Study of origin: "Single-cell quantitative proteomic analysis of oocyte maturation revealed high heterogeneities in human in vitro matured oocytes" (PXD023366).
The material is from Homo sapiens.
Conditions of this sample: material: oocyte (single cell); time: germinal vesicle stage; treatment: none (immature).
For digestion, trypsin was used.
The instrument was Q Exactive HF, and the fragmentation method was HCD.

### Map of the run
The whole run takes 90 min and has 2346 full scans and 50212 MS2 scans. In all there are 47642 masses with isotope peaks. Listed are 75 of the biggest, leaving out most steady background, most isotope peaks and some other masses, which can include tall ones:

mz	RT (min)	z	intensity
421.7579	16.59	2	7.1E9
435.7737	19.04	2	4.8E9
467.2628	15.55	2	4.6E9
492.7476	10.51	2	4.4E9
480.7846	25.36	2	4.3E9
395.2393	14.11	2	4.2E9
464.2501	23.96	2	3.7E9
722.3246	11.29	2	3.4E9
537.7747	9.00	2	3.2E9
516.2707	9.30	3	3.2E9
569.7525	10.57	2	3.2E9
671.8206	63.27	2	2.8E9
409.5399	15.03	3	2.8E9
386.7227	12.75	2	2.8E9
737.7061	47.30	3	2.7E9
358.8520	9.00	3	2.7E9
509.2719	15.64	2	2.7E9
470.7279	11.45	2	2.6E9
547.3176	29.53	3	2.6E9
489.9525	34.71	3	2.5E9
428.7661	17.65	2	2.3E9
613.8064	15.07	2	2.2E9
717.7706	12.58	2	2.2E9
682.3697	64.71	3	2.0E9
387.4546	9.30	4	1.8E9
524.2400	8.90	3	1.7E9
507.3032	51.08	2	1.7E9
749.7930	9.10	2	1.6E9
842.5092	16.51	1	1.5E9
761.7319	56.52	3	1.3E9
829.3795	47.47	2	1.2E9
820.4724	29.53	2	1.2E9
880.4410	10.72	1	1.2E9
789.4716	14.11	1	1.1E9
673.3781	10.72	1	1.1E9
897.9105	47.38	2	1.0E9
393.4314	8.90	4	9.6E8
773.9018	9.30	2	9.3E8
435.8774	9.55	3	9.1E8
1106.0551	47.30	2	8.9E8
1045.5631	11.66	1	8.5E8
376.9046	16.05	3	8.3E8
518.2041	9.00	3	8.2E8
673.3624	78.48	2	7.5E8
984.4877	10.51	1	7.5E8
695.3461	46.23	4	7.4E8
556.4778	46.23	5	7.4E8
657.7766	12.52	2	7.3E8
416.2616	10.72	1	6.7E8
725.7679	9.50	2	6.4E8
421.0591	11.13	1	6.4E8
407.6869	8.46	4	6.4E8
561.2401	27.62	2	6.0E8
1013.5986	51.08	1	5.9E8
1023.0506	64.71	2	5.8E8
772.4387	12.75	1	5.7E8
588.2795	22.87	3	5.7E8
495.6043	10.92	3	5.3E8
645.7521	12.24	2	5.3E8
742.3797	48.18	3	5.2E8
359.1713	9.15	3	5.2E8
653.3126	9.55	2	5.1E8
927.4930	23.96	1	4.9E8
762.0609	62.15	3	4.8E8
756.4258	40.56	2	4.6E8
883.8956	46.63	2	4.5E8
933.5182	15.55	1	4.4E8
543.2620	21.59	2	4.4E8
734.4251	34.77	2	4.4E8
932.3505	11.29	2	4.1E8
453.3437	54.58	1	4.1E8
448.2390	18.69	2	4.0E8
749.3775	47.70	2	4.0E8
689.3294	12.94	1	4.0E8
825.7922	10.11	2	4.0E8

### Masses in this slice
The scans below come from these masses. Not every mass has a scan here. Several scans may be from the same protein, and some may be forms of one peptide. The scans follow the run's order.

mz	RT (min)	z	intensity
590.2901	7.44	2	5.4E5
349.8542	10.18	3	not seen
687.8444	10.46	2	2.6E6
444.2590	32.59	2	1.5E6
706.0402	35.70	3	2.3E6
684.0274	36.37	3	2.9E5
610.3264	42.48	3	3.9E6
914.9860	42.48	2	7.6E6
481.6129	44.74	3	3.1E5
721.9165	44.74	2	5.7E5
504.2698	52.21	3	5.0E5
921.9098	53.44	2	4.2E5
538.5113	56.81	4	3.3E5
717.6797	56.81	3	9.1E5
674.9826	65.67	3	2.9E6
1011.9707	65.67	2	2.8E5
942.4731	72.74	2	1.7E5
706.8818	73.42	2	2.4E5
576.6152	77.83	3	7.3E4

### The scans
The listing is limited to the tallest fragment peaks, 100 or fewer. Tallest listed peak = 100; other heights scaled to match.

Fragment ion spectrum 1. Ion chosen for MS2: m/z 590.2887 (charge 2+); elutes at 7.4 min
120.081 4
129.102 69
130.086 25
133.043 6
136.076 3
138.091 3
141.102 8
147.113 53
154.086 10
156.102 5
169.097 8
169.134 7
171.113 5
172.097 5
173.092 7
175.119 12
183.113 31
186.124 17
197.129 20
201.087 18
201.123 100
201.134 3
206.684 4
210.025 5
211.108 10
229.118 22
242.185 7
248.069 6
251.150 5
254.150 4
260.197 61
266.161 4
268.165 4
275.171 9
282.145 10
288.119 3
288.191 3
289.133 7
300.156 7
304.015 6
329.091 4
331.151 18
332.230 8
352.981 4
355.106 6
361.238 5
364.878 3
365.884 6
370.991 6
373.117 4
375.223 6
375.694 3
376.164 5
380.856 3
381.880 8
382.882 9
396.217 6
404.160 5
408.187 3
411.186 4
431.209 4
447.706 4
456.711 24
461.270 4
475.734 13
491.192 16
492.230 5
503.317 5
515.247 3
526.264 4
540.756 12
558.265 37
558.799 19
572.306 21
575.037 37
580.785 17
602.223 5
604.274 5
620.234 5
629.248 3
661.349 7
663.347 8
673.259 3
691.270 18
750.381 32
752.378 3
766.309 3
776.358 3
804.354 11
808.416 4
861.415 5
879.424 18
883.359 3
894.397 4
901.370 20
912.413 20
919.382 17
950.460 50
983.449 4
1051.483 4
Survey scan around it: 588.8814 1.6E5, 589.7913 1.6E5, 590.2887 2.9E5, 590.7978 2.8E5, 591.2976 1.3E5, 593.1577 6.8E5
Peptide call: EVAESC[Carbamidomethyl]KDIK via the M+1 peak
Conf.: fairly high
Close rivals: VPAPC[Carbamidomethyl]HYAHK - very low
Another sequence also explains some of the peaks.
Explained peaks (top candidate): 129.102 [y1-H2O], 130.086 [y1-NH3], 133.043 [immonium C(cam)], 147.113 [y1], 171.113 [int VA], 173.092 [int AE-CO], 201.087 [int AE], 201.123 [a2], 211.108 [b2-H2O], 229.118 [b2], 242.185 [y2-H2O], 248.069 [int SC[Carbamidomethyl]], 260.197 [y2], 282.145 [b3-H2O], 288.119 [int AES], 289.133 [int C[Carbamidomethyl]K], 300.156 [b3], 375.223 [y3], 375.694 [y6++], 376.164 [int SC[Carbamidomethyl]K], 404.160 [int C[Carbamidomethyl]KD], 411.186 [b4-H2O], 431.209 [y7-H2O++], 475.734 [y8++], 491.192 [int SC[Carbamidomethyl]KD], 503.317 [y4], 580.785 [precursor-H2O++], 663.347 [y5], 750.381 [y6], 776.358 [a7], 804.354 [b7], 861.415 [y7-H2O], 879.424 [y7], 901.370 [b8-H2O], 919.382 [b8], 950.460 [y8]

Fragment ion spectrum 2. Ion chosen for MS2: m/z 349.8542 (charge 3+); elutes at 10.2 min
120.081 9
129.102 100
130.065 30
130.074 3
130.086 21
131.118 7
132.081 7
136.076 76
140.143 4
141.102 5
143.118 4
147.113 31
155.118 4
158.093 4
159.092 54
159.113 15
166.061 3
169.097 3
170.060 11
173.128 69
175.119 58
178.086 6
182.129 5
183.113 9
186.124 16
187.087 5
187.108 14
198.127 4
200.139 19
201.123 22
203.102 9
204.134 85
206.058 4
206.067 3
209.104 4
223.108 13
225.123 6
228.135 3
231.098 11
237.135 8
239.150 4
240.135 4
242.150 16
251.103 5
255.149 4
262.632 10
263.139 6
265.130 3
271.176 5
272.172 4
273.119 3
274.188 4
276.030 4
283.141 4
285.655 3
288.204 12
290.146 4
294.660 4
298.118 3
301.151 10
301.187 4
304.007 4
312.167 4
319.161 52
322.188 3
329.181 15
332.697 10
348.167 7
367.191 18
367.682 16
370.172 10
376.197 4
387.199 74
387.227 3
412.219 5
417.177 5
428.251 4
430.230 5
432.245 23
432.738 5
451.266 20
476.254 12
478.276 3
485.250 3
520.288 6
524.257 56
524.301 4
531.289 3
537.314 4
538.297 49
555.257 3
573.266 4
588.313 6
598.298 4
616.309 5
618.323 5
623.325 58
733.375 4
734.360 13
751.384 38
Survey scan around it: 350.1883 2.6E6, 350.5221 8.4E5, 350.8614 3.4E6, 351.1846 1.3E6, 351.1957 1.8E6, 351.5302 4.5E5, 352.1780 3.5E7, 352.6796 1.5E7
Peptide call: AKTEWLDGK
Conf.: high
Explained peaks: 129.102 [y1-H2O], 130.086 [y1-NH3], 147.113 [y1], 159.092 [immonium W], 182.129 [b2-H2O], 183.113 [b2-NH3], 186.124 [y2-H2O], 187.108 [y2-NH3], 200.139 [b2], 204.134 [y2], 301.151 [y3-H2O], 301.187 [b3], 319.161 [y3], 412.219 [b4-H2O], 417.177 [int TEW], 430.230 [b4], 432.245 [y4], 588.313 [a5], 598.298 [b5-H2O], 616.309 [b5], 618.323 [y5]

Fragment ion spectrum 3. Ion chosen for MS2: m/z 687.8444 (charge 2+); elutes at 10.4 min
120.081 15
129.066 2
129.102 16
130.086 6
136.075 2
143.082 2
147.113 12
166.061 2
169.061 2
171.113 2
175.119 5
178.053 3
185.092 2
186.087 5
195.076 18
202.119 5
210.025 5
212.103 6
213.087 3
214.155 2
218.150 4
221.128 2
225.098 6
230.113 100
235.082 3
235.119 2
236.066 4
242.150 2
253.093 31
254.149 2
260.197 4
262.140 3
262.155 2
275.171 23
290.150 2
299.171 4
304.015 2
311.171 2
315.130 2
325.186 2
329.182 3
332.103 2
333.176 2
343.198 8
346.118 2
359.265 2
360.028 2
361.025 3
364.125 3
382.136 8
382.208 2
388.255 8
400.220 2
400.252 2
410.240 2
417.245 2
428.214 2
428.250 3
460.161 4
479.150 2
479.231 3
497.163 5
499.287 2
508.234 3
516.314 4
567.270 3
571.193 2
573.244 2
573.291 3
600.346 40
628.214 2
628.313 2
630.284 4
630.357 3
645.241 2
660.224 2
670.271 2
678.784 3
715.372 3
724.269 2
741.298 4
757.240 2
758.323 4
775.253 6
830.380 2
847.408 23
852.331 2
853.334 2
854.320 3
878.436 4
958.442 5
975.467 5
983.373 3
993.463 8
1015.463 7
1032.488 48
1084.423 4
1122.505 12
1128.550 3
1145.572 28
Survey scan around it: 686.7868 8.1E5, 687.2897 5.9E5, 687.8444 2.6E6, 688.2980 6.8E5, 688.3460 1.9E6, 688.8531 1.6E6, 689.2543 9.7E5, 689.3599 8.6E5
Peptide call: TQIGQC[Carbamidomethyl]GNQIGAK
Conf.: high
Explained peaks: 129.066 [int GA], 129.102 [y1-H2O], 130.086 [y1-NH3], 147.113 [y1], 171.113 [int IG], 186.087 [int GQ], 202.119 [a2], 212.103 [b2-H2O], 213.087 [b2-NH3], 214.155 [int QI-CO], 218.150 [y2], 230.113 [b2], 242.150 [int QI], 275.171 [y3], 299.171 [int QIG], 325.186 [b3-H2O], 332.103 [int C[Carbamidomethyl]GN], 343.198 [b3], 346.118 [int GQC[Carbamidomethyl]], 382.208 [b4-H2O], 388.255 [y4], 400.220 [b4], 460.161 [int QC[Carbamidomethyl]GN], 499.287 [y5-NH3], 508.234 [y10-NH3++], 516.314 [y5], 573.291 [y11++], 630.357 [y6], 830.380 [y8-NH3], 847.408 [y8], 958.442 [y9-NH3], 975.467 [y9], 1015.463 [y10-NH3], 1032.488 [y10], 1128.550 [y11-NH3], 1145.572 [y11]

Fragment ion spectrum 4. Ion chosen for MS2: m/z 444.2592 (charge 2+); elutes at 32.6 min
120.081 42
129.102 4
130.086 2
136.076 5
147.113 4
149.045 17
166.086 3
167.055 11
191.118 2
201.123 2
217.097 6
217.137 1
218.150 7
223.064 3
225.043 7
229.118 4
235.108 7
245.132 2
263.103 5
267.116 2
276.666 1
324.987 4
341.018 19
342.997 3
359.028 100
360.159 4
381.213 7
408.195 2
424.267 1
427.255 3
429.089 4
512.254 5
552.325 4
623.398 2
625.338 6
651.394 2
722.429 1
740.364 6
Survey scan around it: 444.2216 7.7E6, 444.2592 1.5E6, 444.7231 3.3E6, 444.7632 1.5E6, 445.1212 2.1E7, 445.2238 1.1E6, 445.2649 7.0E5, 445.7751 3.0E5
Peptide call: RGPLQVAF
Conf.: low
Explained peaks: 120.081 [immonium F], 166.086 [y1], 276.666 [b5++], 424.267 [b4], 552.325 [b5], 623.398 [a6], 651.394 [b6], 722.429 [b7]

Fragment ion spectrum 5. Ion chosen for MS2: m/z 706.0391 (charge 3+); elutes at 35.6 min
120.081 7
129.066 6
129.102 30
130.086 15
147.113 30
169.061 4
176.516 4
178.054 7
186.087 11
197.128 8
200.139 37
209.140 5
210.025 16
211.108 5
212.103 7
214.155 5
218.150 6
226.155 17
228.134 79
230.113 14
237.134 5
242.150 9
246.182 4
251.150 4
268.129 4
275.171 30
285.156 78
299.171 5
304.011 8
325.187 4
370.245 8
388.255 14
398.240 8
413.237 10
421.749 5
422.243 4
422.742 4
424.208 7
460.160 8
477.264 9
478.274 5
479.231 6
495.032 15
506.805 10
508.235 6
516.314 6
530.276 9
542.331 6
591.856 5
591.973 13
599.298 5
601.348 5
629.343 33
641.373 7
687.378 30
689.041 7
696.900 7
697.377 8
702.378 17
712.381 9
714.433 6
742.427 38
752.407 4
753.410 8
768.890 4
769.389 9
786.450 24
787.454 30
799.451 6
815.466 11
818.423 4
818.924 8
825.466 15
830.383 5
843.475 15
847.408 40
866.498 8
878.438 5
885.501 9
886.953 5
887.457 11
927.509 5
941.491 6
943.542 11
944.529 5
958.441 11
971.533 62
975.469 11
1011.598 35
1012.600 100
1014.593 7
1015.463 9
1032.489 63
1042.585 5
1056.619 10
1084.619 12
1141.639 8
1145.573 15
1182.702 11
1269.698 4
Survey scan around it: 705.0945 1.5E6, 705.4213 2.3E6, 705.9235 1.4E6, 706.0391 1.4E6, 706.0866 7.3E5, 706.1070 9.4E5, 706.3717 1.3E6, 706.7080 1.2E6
Relative to scan 3, this peptide measures about 741.42 Da heavier. Shared peaks include scan 3's y2, y3, y4, y5, y8, y9, y10 and y11. Moved by the same mass: that scan's b2 to 971.533 (b8 here), b3 to 1084.619 (b9 here), b4 to 1141.639 (b10 here).
Peptide call: MREIVLTQIGQC[Carbamidomethyl]GNQIGAK
Conf.: high
Explained peaks: 129.102 [y1-H2O], 130.086 [y1-NH3], 147.113 [y1], 200.139 [y2-H2O], 218.150 [y2], 242.150 [int IGA], 275.171 [y3], 299.171 [int QIG], 370.245 [y4-H2O], 388.255 [y4], 413.237 [b7-H2O++], 422.243 [b7++], 422.742 [b7++ isotope], 424.208 [y8++], 460.160 [int QC[Carbamidomethyl]GN], 477.264 [b8-H2O++], 508.235 [y10-NH3++], 516.314 [y5], 530.276 [b4], 601.348 [a5], 629.343 [b5], 687.378 [y7], 714.433 [a6], 742.427 [b6], 825.466 [b7-H2O], 830.383 [y8-NH3], 843.475 [b7], 847.408 [y8], 943.542 [a8], 958.441 [y9-NH3], 971.533 [b8], 975.469 [y9], 1015.463 [y10-NH3], 1032.489 [y10], 1056.619 [a9], 1084.619 [b9], 1141.639 [b10], 1145.573 [y11], 1269.698 [b11]

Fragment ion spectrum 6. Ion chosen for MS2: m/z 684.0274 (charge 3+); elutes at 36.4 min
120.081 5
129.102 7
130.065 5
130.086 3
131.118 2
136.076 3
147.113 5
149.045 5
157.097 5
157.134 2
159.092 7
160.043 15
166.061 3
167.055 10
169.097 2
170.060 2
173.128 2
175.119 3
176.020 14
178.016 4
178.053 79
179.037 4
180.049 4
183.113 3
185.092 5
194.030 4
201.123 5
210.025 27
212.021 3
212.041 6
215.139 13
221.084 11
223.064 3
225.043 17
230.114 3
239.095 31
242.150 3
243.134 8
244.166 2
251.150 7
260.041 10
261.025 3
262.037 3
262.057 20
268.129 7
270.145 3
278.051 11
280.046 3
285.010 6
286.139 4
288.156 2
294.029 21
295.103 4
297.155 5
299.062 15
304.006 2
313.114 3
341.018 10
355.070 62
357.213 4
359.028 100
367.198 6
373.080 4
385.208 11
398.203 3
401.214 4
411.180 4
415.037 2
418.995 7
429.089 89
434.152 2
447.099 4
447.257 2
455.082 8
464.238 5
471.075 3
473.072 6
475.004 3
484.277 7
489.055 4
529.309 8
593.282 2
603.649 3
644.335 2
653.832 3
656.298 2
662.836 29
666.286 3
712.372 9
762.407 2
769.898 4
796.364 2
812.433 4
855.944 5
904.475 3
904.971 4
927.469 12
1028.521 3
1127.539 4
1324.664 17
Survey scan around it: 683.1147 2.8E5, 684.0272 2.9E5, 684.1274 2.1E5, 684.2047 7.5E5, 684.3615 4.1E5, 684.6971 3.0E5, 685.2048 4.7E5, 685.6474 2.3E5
Peptide call: IEPSTVVPAQTPWDKPRE
Conf.: fairly high
Explained peaks: 159.092 [immonium W], 215.139 [a2], 243.134 [b2], 401.214 [y3], 464.238 [y7++], 529.309 [y4], 644.335 [y5], 653.832 [y11-H2O++], 662.836 [y11++], 712.372 [y12++], 812.433 [y14++], 855.944 [y15++], 904.475 [y16++], 904.971 [y16++ isotope], 927.469 [y7], 1028.521 [y8], 1324.664 [y11]

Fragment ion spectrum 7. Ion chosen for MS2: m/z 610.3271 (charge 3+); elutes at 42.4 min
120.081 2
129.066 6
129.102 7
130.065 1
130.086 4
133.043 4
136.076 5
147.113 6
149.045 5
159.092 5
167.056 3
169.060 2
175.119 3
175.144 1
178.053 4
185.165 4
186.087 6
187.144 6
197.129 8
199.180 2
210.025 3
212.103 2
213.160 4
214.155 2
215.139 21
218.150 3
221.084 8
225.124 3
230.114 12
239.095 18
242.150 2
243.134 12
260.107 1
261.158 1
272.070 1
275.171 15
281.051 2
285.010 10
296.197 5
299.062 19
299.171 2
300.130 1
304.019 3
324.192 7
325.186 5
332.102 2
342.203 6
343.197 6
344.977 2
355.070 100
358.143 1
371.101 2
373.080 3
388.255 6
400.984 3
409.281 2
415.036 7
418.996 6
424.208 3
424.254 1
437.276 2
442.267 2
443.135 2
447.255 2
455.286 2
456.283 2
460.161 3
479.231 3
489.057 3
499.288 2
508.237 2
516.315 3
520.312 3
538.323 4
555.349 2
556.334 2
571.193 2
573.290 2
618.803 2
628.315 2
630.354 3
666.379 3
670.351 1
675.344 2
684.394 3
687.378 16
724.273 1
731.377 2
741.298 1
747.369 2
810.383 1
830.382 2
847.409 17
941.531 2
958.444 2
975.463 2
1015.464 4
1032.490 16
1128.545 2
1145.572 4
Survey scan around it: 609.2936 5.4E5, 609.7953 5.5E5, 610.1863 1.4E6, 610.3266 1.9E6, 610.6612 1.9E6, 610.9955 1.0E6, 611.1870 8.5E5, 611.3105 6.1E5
Compared with scan 5, this peptide measures about 287.14 Da lighter. Shared peaks include that scan's y4, y5, y7, y8, y8++, y9, y10 and y11. Shifted by that mass: that scan's b4 to 243.134 (b2 here), b5 to 342.203 (b3 here), b6 to 455.286 (b4 here), b7 to 556.334 (b5 here), b8 to 684.394 (b6 here).
Peptide call: EIVLTQIGQC[Carbamidomethyl]GNQIGAK
Conf.: high
Explained peaks: 129.102 [y1-H2O], 130.086 [y1-NH3], 133.043 [immonium C(cam)], 147.113 [y1], 215.139 [a2], 218.150 [y2], 225.124 [b2-H2O], 242.150 [int IGA], 243.134 [b2], 275.171 [y3], 299.171 [int QIG], 300.130 [int GNQ], 324.192 [b3-H2O], 325.186 [int LTQ-H2O], 332.102 [int C[Carbamidomethyl]GN], 342.203 [b3], 343.197 [int LTQ], 388.255 [y4], 424.208 [y8++], 437.276 [b4-H2O], 442.267 [int VLTQ], 455.286 [b4], 456.283 [int LTQI], 460.161 [int QC[Carbamidomethyl]GN], 499.288 [y5-NH3], 508.237 [y10-NH3++], 516.315 [y5], 538.323 [b5-H2O], 556.334 [b5], 573.290 [y11++], 630.354 [y6], 666.379 [b6-H2O], 670.351 [y7-NH3], 684.394 [b6], 687.378 [y7], 830.382 [y8-NH3], 847.409 [y8], 958.444 [y9-NH3], 975.463 [y9], 1015.464 [y10-NH3], 1032.490 [y10], 1128.545 [y11-NH3], 1145.572 [y11]

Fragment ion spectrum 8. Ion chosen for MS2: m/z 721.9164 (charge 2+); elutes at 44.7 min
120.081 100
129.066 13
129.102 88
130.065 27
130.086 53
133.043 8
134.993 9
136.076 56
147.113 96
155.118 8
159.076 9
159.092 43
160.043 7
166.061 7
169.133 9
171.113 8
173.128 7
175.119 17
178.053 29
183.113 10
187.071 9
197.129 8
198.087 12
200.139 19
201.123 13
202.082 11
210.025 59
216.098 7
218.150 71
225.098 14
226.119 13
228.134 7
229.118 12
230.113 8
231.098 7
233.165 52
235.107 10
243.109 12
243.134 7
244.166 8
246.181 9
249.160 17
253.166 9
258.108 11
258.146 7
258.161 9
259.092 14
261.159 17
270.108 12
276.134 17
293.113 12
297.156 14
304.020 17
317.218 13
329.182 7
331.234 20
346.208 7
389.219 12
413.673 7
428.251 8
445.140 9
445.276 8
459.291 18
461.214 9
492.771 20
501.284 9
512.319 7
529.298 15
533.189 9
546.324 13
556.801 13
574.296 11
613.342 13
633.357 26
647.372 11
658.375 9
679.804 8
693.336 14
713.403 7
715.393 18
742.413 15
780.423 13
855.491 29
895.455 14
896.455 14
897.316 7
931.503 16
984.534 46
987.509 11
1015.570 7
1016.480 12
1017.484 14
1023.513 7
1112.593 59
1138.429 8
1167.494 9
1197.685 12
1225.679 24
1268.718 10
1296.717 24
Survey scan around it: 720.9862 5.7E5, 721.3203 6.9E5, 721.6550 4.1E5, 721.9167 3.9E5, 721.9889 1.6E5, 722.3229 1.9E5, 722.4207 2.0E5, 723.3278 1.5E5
Peptide call: IRLEETLEQLAK
Conf.: high
Explained peaks: 129.102 [y1-H2O], 130.086 [y1-NH3], 147.113 [y1], 200.139 [y2-H2O], 201.123 [y2-NH3], 218.150 [y2], 253.166 [b2-NH3], 331.234 [y3], 428.251 [b7++], 459.291 [y4], 492.771 [b8++], 512.319 [b4], 556.801 [b9++], 613.342 [b10++], 713.403 [precursor-NH3++], 742.413 [b6], 855.491 [b7], 931.503 [y8], 984.534 [b8], 1112.593 [b9], 1197.685 [a10], 1225.679 [b10], 1268.718 [a11], 1296.717 [b11]

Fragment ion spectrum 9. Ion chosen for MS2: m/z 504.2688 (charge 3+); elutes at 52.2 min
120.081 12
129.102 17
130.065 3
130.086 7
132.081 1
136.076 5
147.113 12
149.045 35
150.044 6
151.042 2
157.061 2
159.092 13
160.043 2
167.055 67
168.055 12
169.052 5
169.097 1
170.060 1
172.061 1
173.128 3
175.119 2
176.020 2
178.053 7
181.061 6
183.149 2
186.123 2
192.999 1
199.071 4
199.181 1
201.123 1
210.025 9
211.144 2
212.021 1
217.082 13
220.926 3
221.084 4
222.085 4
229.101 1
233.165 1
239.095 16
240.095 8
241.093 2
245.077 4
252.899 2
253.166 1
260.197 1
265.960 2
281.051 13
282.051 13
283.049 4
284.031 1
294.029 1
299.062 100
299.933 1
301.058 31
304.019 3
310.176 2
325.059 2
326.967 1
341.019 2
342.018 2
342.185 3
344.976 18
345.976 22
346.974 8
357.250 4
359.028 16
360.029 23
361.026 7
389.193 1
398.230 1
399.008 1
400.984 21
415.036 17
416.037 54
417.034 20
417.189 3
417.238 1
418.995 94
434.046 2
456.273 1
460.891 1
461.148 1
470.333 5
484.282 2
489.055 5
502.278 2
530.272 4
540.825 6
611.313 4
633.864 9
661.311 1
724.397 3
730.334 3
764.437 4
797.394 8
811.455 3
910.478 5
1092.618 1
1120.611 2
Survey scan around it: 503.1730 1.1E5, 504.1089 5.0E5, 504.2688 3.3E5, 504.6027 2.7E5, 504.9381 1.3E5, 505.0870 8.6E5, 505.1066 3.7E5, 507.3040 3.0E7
Peptide call: DEWLRPEDLPIK
Conf.: fairly high
Explained peaks: 129.102 [y1-H2O], 130.086 [y1-NH3], 147.113 [y1], 159.092 [immonium W], 217.082 [a2], 245.077 [b2], 260.197 [y2], 357.250 [y3], 470.333 [y4], 484.282 [y8++], 540.825 [y9++], 633.864 [y10++], 797.394 [b6], 811.455 [y7]

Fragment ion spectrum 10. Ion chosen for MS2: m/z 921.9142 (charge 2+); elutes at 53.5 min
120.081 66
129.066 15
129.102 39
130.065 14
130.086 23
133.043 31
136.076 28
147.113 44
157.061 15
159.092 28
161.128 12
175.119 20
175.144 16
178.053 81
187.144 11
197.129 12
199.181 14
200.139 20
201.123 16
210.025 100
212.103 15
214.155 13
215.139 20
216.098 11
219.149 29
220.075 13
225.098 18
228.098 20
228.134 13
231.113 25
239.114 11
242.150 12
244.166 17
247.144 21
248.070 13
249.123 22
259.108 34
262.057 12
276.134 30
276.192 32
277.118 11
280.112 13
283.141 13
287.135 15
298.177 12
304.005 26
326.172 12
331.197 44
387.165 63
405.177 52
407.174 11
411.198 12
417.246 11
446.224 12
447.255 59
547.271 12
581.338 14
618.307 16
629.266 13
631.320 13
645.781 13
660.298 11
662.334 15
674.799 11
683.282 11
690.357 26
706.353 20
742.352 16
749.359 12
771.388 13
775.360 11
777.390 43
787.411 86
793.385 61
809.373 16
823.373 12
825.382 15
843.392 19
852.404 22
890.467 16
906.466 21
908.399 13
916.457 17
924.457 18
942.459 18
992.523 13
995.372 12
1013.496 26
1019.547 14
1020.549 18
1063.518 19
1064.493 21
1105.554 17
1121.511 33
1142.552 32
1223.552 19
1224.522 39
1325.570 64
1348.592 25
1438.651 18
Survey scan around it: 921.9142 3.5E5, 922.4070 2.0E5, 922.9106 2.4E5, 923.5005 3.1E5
Peptide call: EFQITCGPDSFATDPSK
Conf.: high
Explained peaks: 120.081 [immonium F], 129.102 [y1-H2O], 130.086 [y1-NH3], 147.113 [y1], 249.123 [a2], 259.108 [b2-H2O], 277.118 [b2], 331.197 [y3], 387.165 [b3-H2O], 405.177 [b3], 446.224 [y4], 547.271 [y5], 618.307 [y6], 852.404 [y8], 1064.493 [y10], 1121.511 [y11], 1224.522 [y12], 1325.570 [y13], 1438.651 [y14]

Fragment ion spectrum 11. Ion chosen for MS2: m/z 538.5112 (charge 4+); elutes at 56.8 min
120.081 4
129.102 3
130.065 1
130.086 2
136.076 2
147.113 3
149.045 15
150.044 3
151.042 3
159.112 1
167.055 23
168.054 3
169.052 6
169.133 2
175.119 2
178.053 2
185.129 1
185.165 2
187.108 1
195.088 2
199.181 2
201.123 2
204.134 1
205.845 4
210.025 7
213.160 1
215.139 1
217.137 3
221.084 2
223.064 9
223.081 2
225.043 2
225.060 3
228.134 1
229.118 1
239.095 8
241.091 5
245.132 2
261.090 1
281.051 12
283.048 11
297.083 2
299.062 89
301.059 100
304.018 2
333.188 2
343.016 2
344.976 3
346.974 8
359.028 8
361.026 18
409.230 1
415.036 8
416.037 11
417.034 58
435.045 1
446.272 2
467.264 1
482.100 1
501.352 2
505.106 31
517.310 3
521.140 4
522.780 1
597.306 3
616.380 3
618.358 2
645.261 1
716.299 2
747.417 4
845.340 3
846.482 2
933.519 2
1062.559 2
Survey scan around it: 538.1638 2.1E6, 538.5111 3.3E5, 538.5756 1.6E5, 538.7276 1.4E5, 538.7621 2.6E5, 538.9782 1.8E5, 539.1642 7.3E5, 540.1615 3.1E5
Peptide call: GHYTEGAELMESVMDVVRK
Conf.: fairly high
Explained peaks: 129.102 [y1-H2O], 130.086 [y1-NH3], 136.076 [immonium Y], 147.113 [y1], 195.088 [b2], 467.264 [y8++], 501.352 [y4], 522.780 [y9-H2O++], 597.306 [y10++], 616.380 [y5], 645.261 [b6], 716.299 [b7], 747.417 [y6], 845.340 [b8], 846.482 [y7], 933.519 [y8], 1062.559 [y9]

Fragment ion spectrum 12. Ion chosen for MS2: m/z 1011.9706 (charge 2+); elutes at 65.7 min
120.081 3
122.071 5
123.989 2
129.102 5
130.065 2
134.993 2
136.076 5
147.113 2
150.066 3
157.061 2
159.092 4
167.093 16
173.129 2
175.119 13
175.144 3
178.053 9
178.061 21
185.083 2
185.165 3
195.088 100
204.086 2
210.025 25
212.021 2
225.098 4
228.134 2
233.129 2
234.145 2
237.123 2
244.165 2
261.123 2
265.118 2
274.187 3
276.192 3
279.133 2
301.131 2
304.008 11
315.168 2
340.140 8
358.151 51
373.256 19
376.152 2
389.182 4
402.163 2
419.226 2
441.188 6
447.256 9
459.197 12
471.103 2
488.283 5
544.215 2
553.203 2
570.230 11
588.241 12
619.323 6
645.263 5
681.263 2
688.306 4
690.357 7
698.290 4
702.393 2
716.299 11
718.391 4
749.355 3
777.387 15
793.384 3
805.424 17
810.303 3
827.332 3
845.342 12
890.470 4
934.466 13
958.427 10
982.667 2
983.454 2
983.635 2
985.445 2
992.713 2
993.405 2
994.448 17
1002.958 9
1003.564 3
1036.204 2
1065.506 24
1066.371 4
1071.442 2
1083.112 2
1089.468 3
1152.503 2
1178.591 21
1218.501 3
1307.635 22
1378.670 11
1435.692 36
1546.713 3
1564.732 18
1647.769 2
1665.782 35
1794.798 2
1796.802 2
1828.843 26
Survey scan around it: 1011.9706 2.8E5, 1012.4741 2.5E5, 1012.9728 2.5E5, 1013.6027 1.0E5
Against scan 11, this peptide measures about 128.09 Da lighter. Recurring here: scan 11's b2, b6, b7 and b8. Shifted by that mass: scan 11's y4 to 373.256 (y3 here), y5 to 488.283 (y4 here), y6 to 619.323 (y5 here), y7 to 718.391 (y6 here), y8 to 805.424 (y7 here).
Peptide call: GHYTEGAELMESVMDVVR
Conf.: high
Explained peaks: 136.076 [immonium Y], 167.093 [a2], 175.119 [y1], 195.088 [b2], 237.123 [int YT-CO], 265.118 [int YT], 274.187 [y2], 301.131 [int HY], 340.140 [b3-H2O], 358.151 [b3], 373.256 [y3], 441.188 [b4-H2O], 459.197 [b4], 488.283 [y4], 570.230 [b5-H2O], 588.241 [b5], 619.323 [y5], 645.263 [b6], 688.306 [a7], 698.290 [b7-H2O], 716.299 [b7], 718.391 [y6], 805.424 [y7], 827.332 [b8-H2O], 845.342 [b8], 934.466 [y8], 958.427 [b9], 983.454 [y17++], 1002.958 [precursor-H2O++], 1065.506 [y9], 1089.468 [b10], 1178.591 [y10], 1218.501 [b11], 1307.635 [y11], 1378.670 [y12], 1435.692 [y13], 1546.713 [y14-H2O], 1564.732 [y14], 1647.769 [y15-H2O], 1665.782 [y15], 1828.843 [y16]

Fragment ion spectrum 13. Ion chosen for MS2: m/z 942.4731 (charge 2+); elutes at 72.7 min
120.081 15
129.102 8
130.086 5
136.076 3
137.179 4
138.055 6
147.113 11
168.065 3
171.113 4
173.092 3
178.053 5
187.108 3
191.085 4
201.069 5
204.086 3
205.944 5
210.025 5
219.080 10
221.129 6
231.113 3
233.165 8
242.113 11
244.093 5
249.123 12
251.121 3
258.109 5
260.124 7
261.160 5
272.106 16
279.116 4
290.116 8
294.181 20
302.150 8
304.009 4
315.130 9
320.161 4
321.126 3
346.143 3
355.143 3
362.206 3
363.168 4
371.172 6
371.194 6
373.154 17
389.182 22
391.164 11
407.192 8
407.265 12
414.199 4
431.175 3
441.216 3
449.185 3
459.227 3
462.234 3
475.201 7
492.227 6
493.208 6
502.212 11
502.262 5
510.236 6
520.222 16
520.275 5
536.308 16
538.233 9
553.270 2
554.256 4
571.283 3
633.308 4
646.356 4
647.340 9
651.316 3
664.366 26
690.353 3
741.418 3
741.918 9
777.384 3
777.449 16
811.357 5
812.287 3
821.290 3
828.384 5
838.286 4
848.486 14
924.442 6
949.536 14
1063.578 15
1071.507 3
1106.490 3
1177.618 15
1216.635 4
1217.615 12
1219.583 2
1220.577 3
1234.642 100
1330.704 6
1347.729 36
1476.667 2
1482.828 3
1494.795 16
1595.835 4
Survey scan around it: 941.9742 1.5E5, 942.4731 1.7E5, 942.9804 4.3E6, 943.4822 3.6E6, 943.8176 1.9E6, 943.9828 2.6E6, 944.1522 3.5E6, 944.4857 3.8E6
Peptide call: unidentified

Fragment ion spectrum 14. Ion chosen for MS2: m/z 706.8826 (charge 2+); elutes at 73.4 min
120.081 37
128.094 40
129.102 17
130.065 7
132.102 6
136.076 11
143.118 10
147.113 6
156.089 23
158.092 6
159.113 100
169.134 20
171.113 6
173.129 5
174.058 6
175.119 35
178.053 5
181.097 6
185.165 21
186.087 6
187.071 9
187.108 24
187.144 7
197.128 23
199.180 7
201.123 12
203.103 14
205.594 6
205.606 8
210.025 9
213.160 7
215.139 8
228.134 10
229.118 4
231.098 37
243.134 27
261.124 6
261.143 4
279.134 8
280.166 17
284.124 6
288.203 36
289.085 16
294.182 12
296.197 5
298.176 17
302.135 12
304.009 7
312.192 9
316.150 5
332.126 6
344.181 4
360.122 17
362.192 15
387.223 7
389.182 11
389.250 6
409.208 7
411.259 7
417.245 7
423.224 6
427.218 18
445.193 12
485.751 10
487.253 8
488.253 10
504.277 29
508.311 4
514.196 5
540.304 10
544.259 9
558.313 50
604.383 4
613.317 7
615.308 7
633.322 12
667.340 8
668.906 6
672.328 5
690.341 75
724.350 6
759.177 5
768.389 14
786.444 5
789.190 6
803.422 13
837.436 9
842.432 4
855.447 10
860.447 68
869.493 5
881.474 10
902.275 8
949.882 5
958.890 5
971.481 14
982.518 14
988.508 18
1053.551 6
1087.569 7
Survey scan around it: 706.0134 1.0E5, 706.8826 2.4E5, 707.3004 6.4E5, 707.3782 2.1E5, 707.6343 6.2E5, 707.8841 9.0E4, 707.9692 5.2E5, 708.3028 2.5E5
Peptide call: VSDIEPTIPVTEL
Conf.: high
Explained peaks: 132.102 [y1], 159.113 [a2], 187.108 [b2], 243.134 [y2-H2O], 261.143 [y2], 280.166 [int PVT-H2O], 284.124 [b3-H2O], 294.182 [int PTI-H2O], 298.176 [int PVT], 302.135 [b3], 312.192 [int PTI], 316.150 [int SDI], 344.181 [y3-H2O], 362.192 [y3], 411.259 [int TIPV], 427.218 [int PVTE], 445.193 [int SDIE], 508.311 [int PTIPV], 540.304 [y5-H2O], 544.259 [b5], 558.313 [y5], 724.350 [b7-H2O], 837.436 [b8-H2O], 855.447 [b8], 869.493 [y8]

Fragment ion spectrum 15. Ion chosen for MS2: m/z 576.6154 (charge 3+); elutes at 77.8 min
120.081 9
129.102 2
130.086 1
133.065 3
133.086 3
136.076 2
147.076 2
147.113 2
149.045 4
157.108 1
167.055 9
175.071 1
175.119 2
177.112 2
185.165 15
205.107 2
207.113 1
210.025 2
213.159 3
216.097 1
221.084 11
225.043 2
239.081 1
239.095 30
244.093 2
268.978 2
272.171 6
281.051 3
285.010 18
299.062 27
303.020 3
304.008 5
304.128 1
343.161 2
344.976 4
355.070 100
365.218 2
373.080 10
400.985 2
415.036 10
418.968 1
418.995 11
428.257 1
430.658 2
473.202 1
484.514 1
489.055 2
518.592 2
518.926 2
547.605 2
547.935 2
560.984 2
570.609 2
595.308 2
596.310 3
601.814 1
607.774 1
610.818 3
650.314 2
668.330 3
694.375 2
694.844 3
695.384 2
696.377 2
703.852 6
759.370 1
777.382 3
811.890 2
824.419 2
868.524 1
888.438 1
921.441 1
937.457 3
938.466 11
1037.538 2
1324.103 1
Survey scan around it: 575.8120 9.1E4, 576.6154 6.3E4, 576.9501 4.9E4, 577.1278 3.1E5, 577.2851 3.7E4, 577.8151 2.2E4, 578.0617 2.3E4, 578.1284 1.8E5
Peptide call: SSFADISNLLQIEPR with a calcium ion in place of two protons (+37.947 Da) (unlocalised)
Conf.: low
Explained peaks: 120.081 [immonium F], 147.076 [a2], 157.108 [y1-H2O], 175.071 [b2], 175.119 [y1], 272.171 [y2], 304.128 [b3-H2O], 518.592 [y13+++], 518.926 [y13+++ isotope], 547.605 [y14+++], 547.935 [y14+++ isotope], 570.609 [precursor-H2O+++], 668.330 [y11++], 694.844 [y12-H2O++], 703.852 [y12++], 777.382 [y13++], 811.890 [y14-H2O++], 868.524 [y7]

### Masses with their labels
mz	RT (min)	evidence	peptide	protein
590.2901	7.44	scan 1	EVAESC[Carbamidomethyl]KDIK via the M+1 peak	-
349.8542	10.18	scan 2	AKTEWLDGK	PPIA (or a close relative)
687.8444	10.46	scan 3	TQIGQC[Carbamidomethyl]GNQIGAK	TUBB8
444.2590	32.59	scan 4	RGPLQVAF (uncertain)	FDXR, if the peptide is right
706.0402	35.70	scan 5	MREIVLTQIGQC[Carbamidomethyl]GNQIGAK	TUBB8
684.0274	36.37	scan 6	IEPSTVVPAQTPWDKPRE	PITRM1
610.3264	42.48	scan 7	EIVLTQIGQC[Carbamidomethyl]GNQIGAK	TUBB8
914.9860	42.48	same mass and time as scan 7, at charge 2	EIVLTQIGQC[Carbamidomethyl]GNQIGAK	TUBB8
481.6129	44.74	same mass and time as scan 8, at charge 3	IRLEETLEQLAK	OSBP
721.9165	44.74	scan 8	IRLEETLEQLAK	OSBP
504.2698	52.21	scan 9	DEWLRPEDLPIK	SARS1
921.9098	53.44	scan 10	EFQITCGPDSFATDPSK	PITRM1
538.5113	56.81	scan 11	GHYTEGAELMESVMDVVRK	TUBB8
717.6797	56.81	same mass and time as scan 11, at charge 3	GHYTEGAELMESVMDVVRK	TUBB8
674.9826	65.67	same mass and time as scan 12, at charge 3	GHYTEGAELMESVMDVVR	TUBB8
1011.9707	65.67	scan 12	GHYTEGAELMESVMDVVR	TUBB8
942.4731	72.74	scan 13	unassigned	-
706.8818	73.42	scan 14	VSDIEPTIPVTEL	PITRM1
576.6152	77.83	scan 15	SSFADISNLLQIEPR plus a calcium ion in place of two protons (+37.947 Da), site not determined (only a guess)	TOMM34, if the peptide is right

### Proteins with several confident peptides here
- Scans 3, 5, 7, 11 and 12: 5 peptides of Tubulin beta-8 chain (TUBB8, Q3ZCM7). These scans cover residues 1-19 and 104-122 of its 444 residues.
- Scans 6, 10 and 14: 3 peptides of Presequence protease, mitochondrial (PITRM1, Q5JRX3). These scans cover residues 291-324 and 562-574 of its 1037 residues.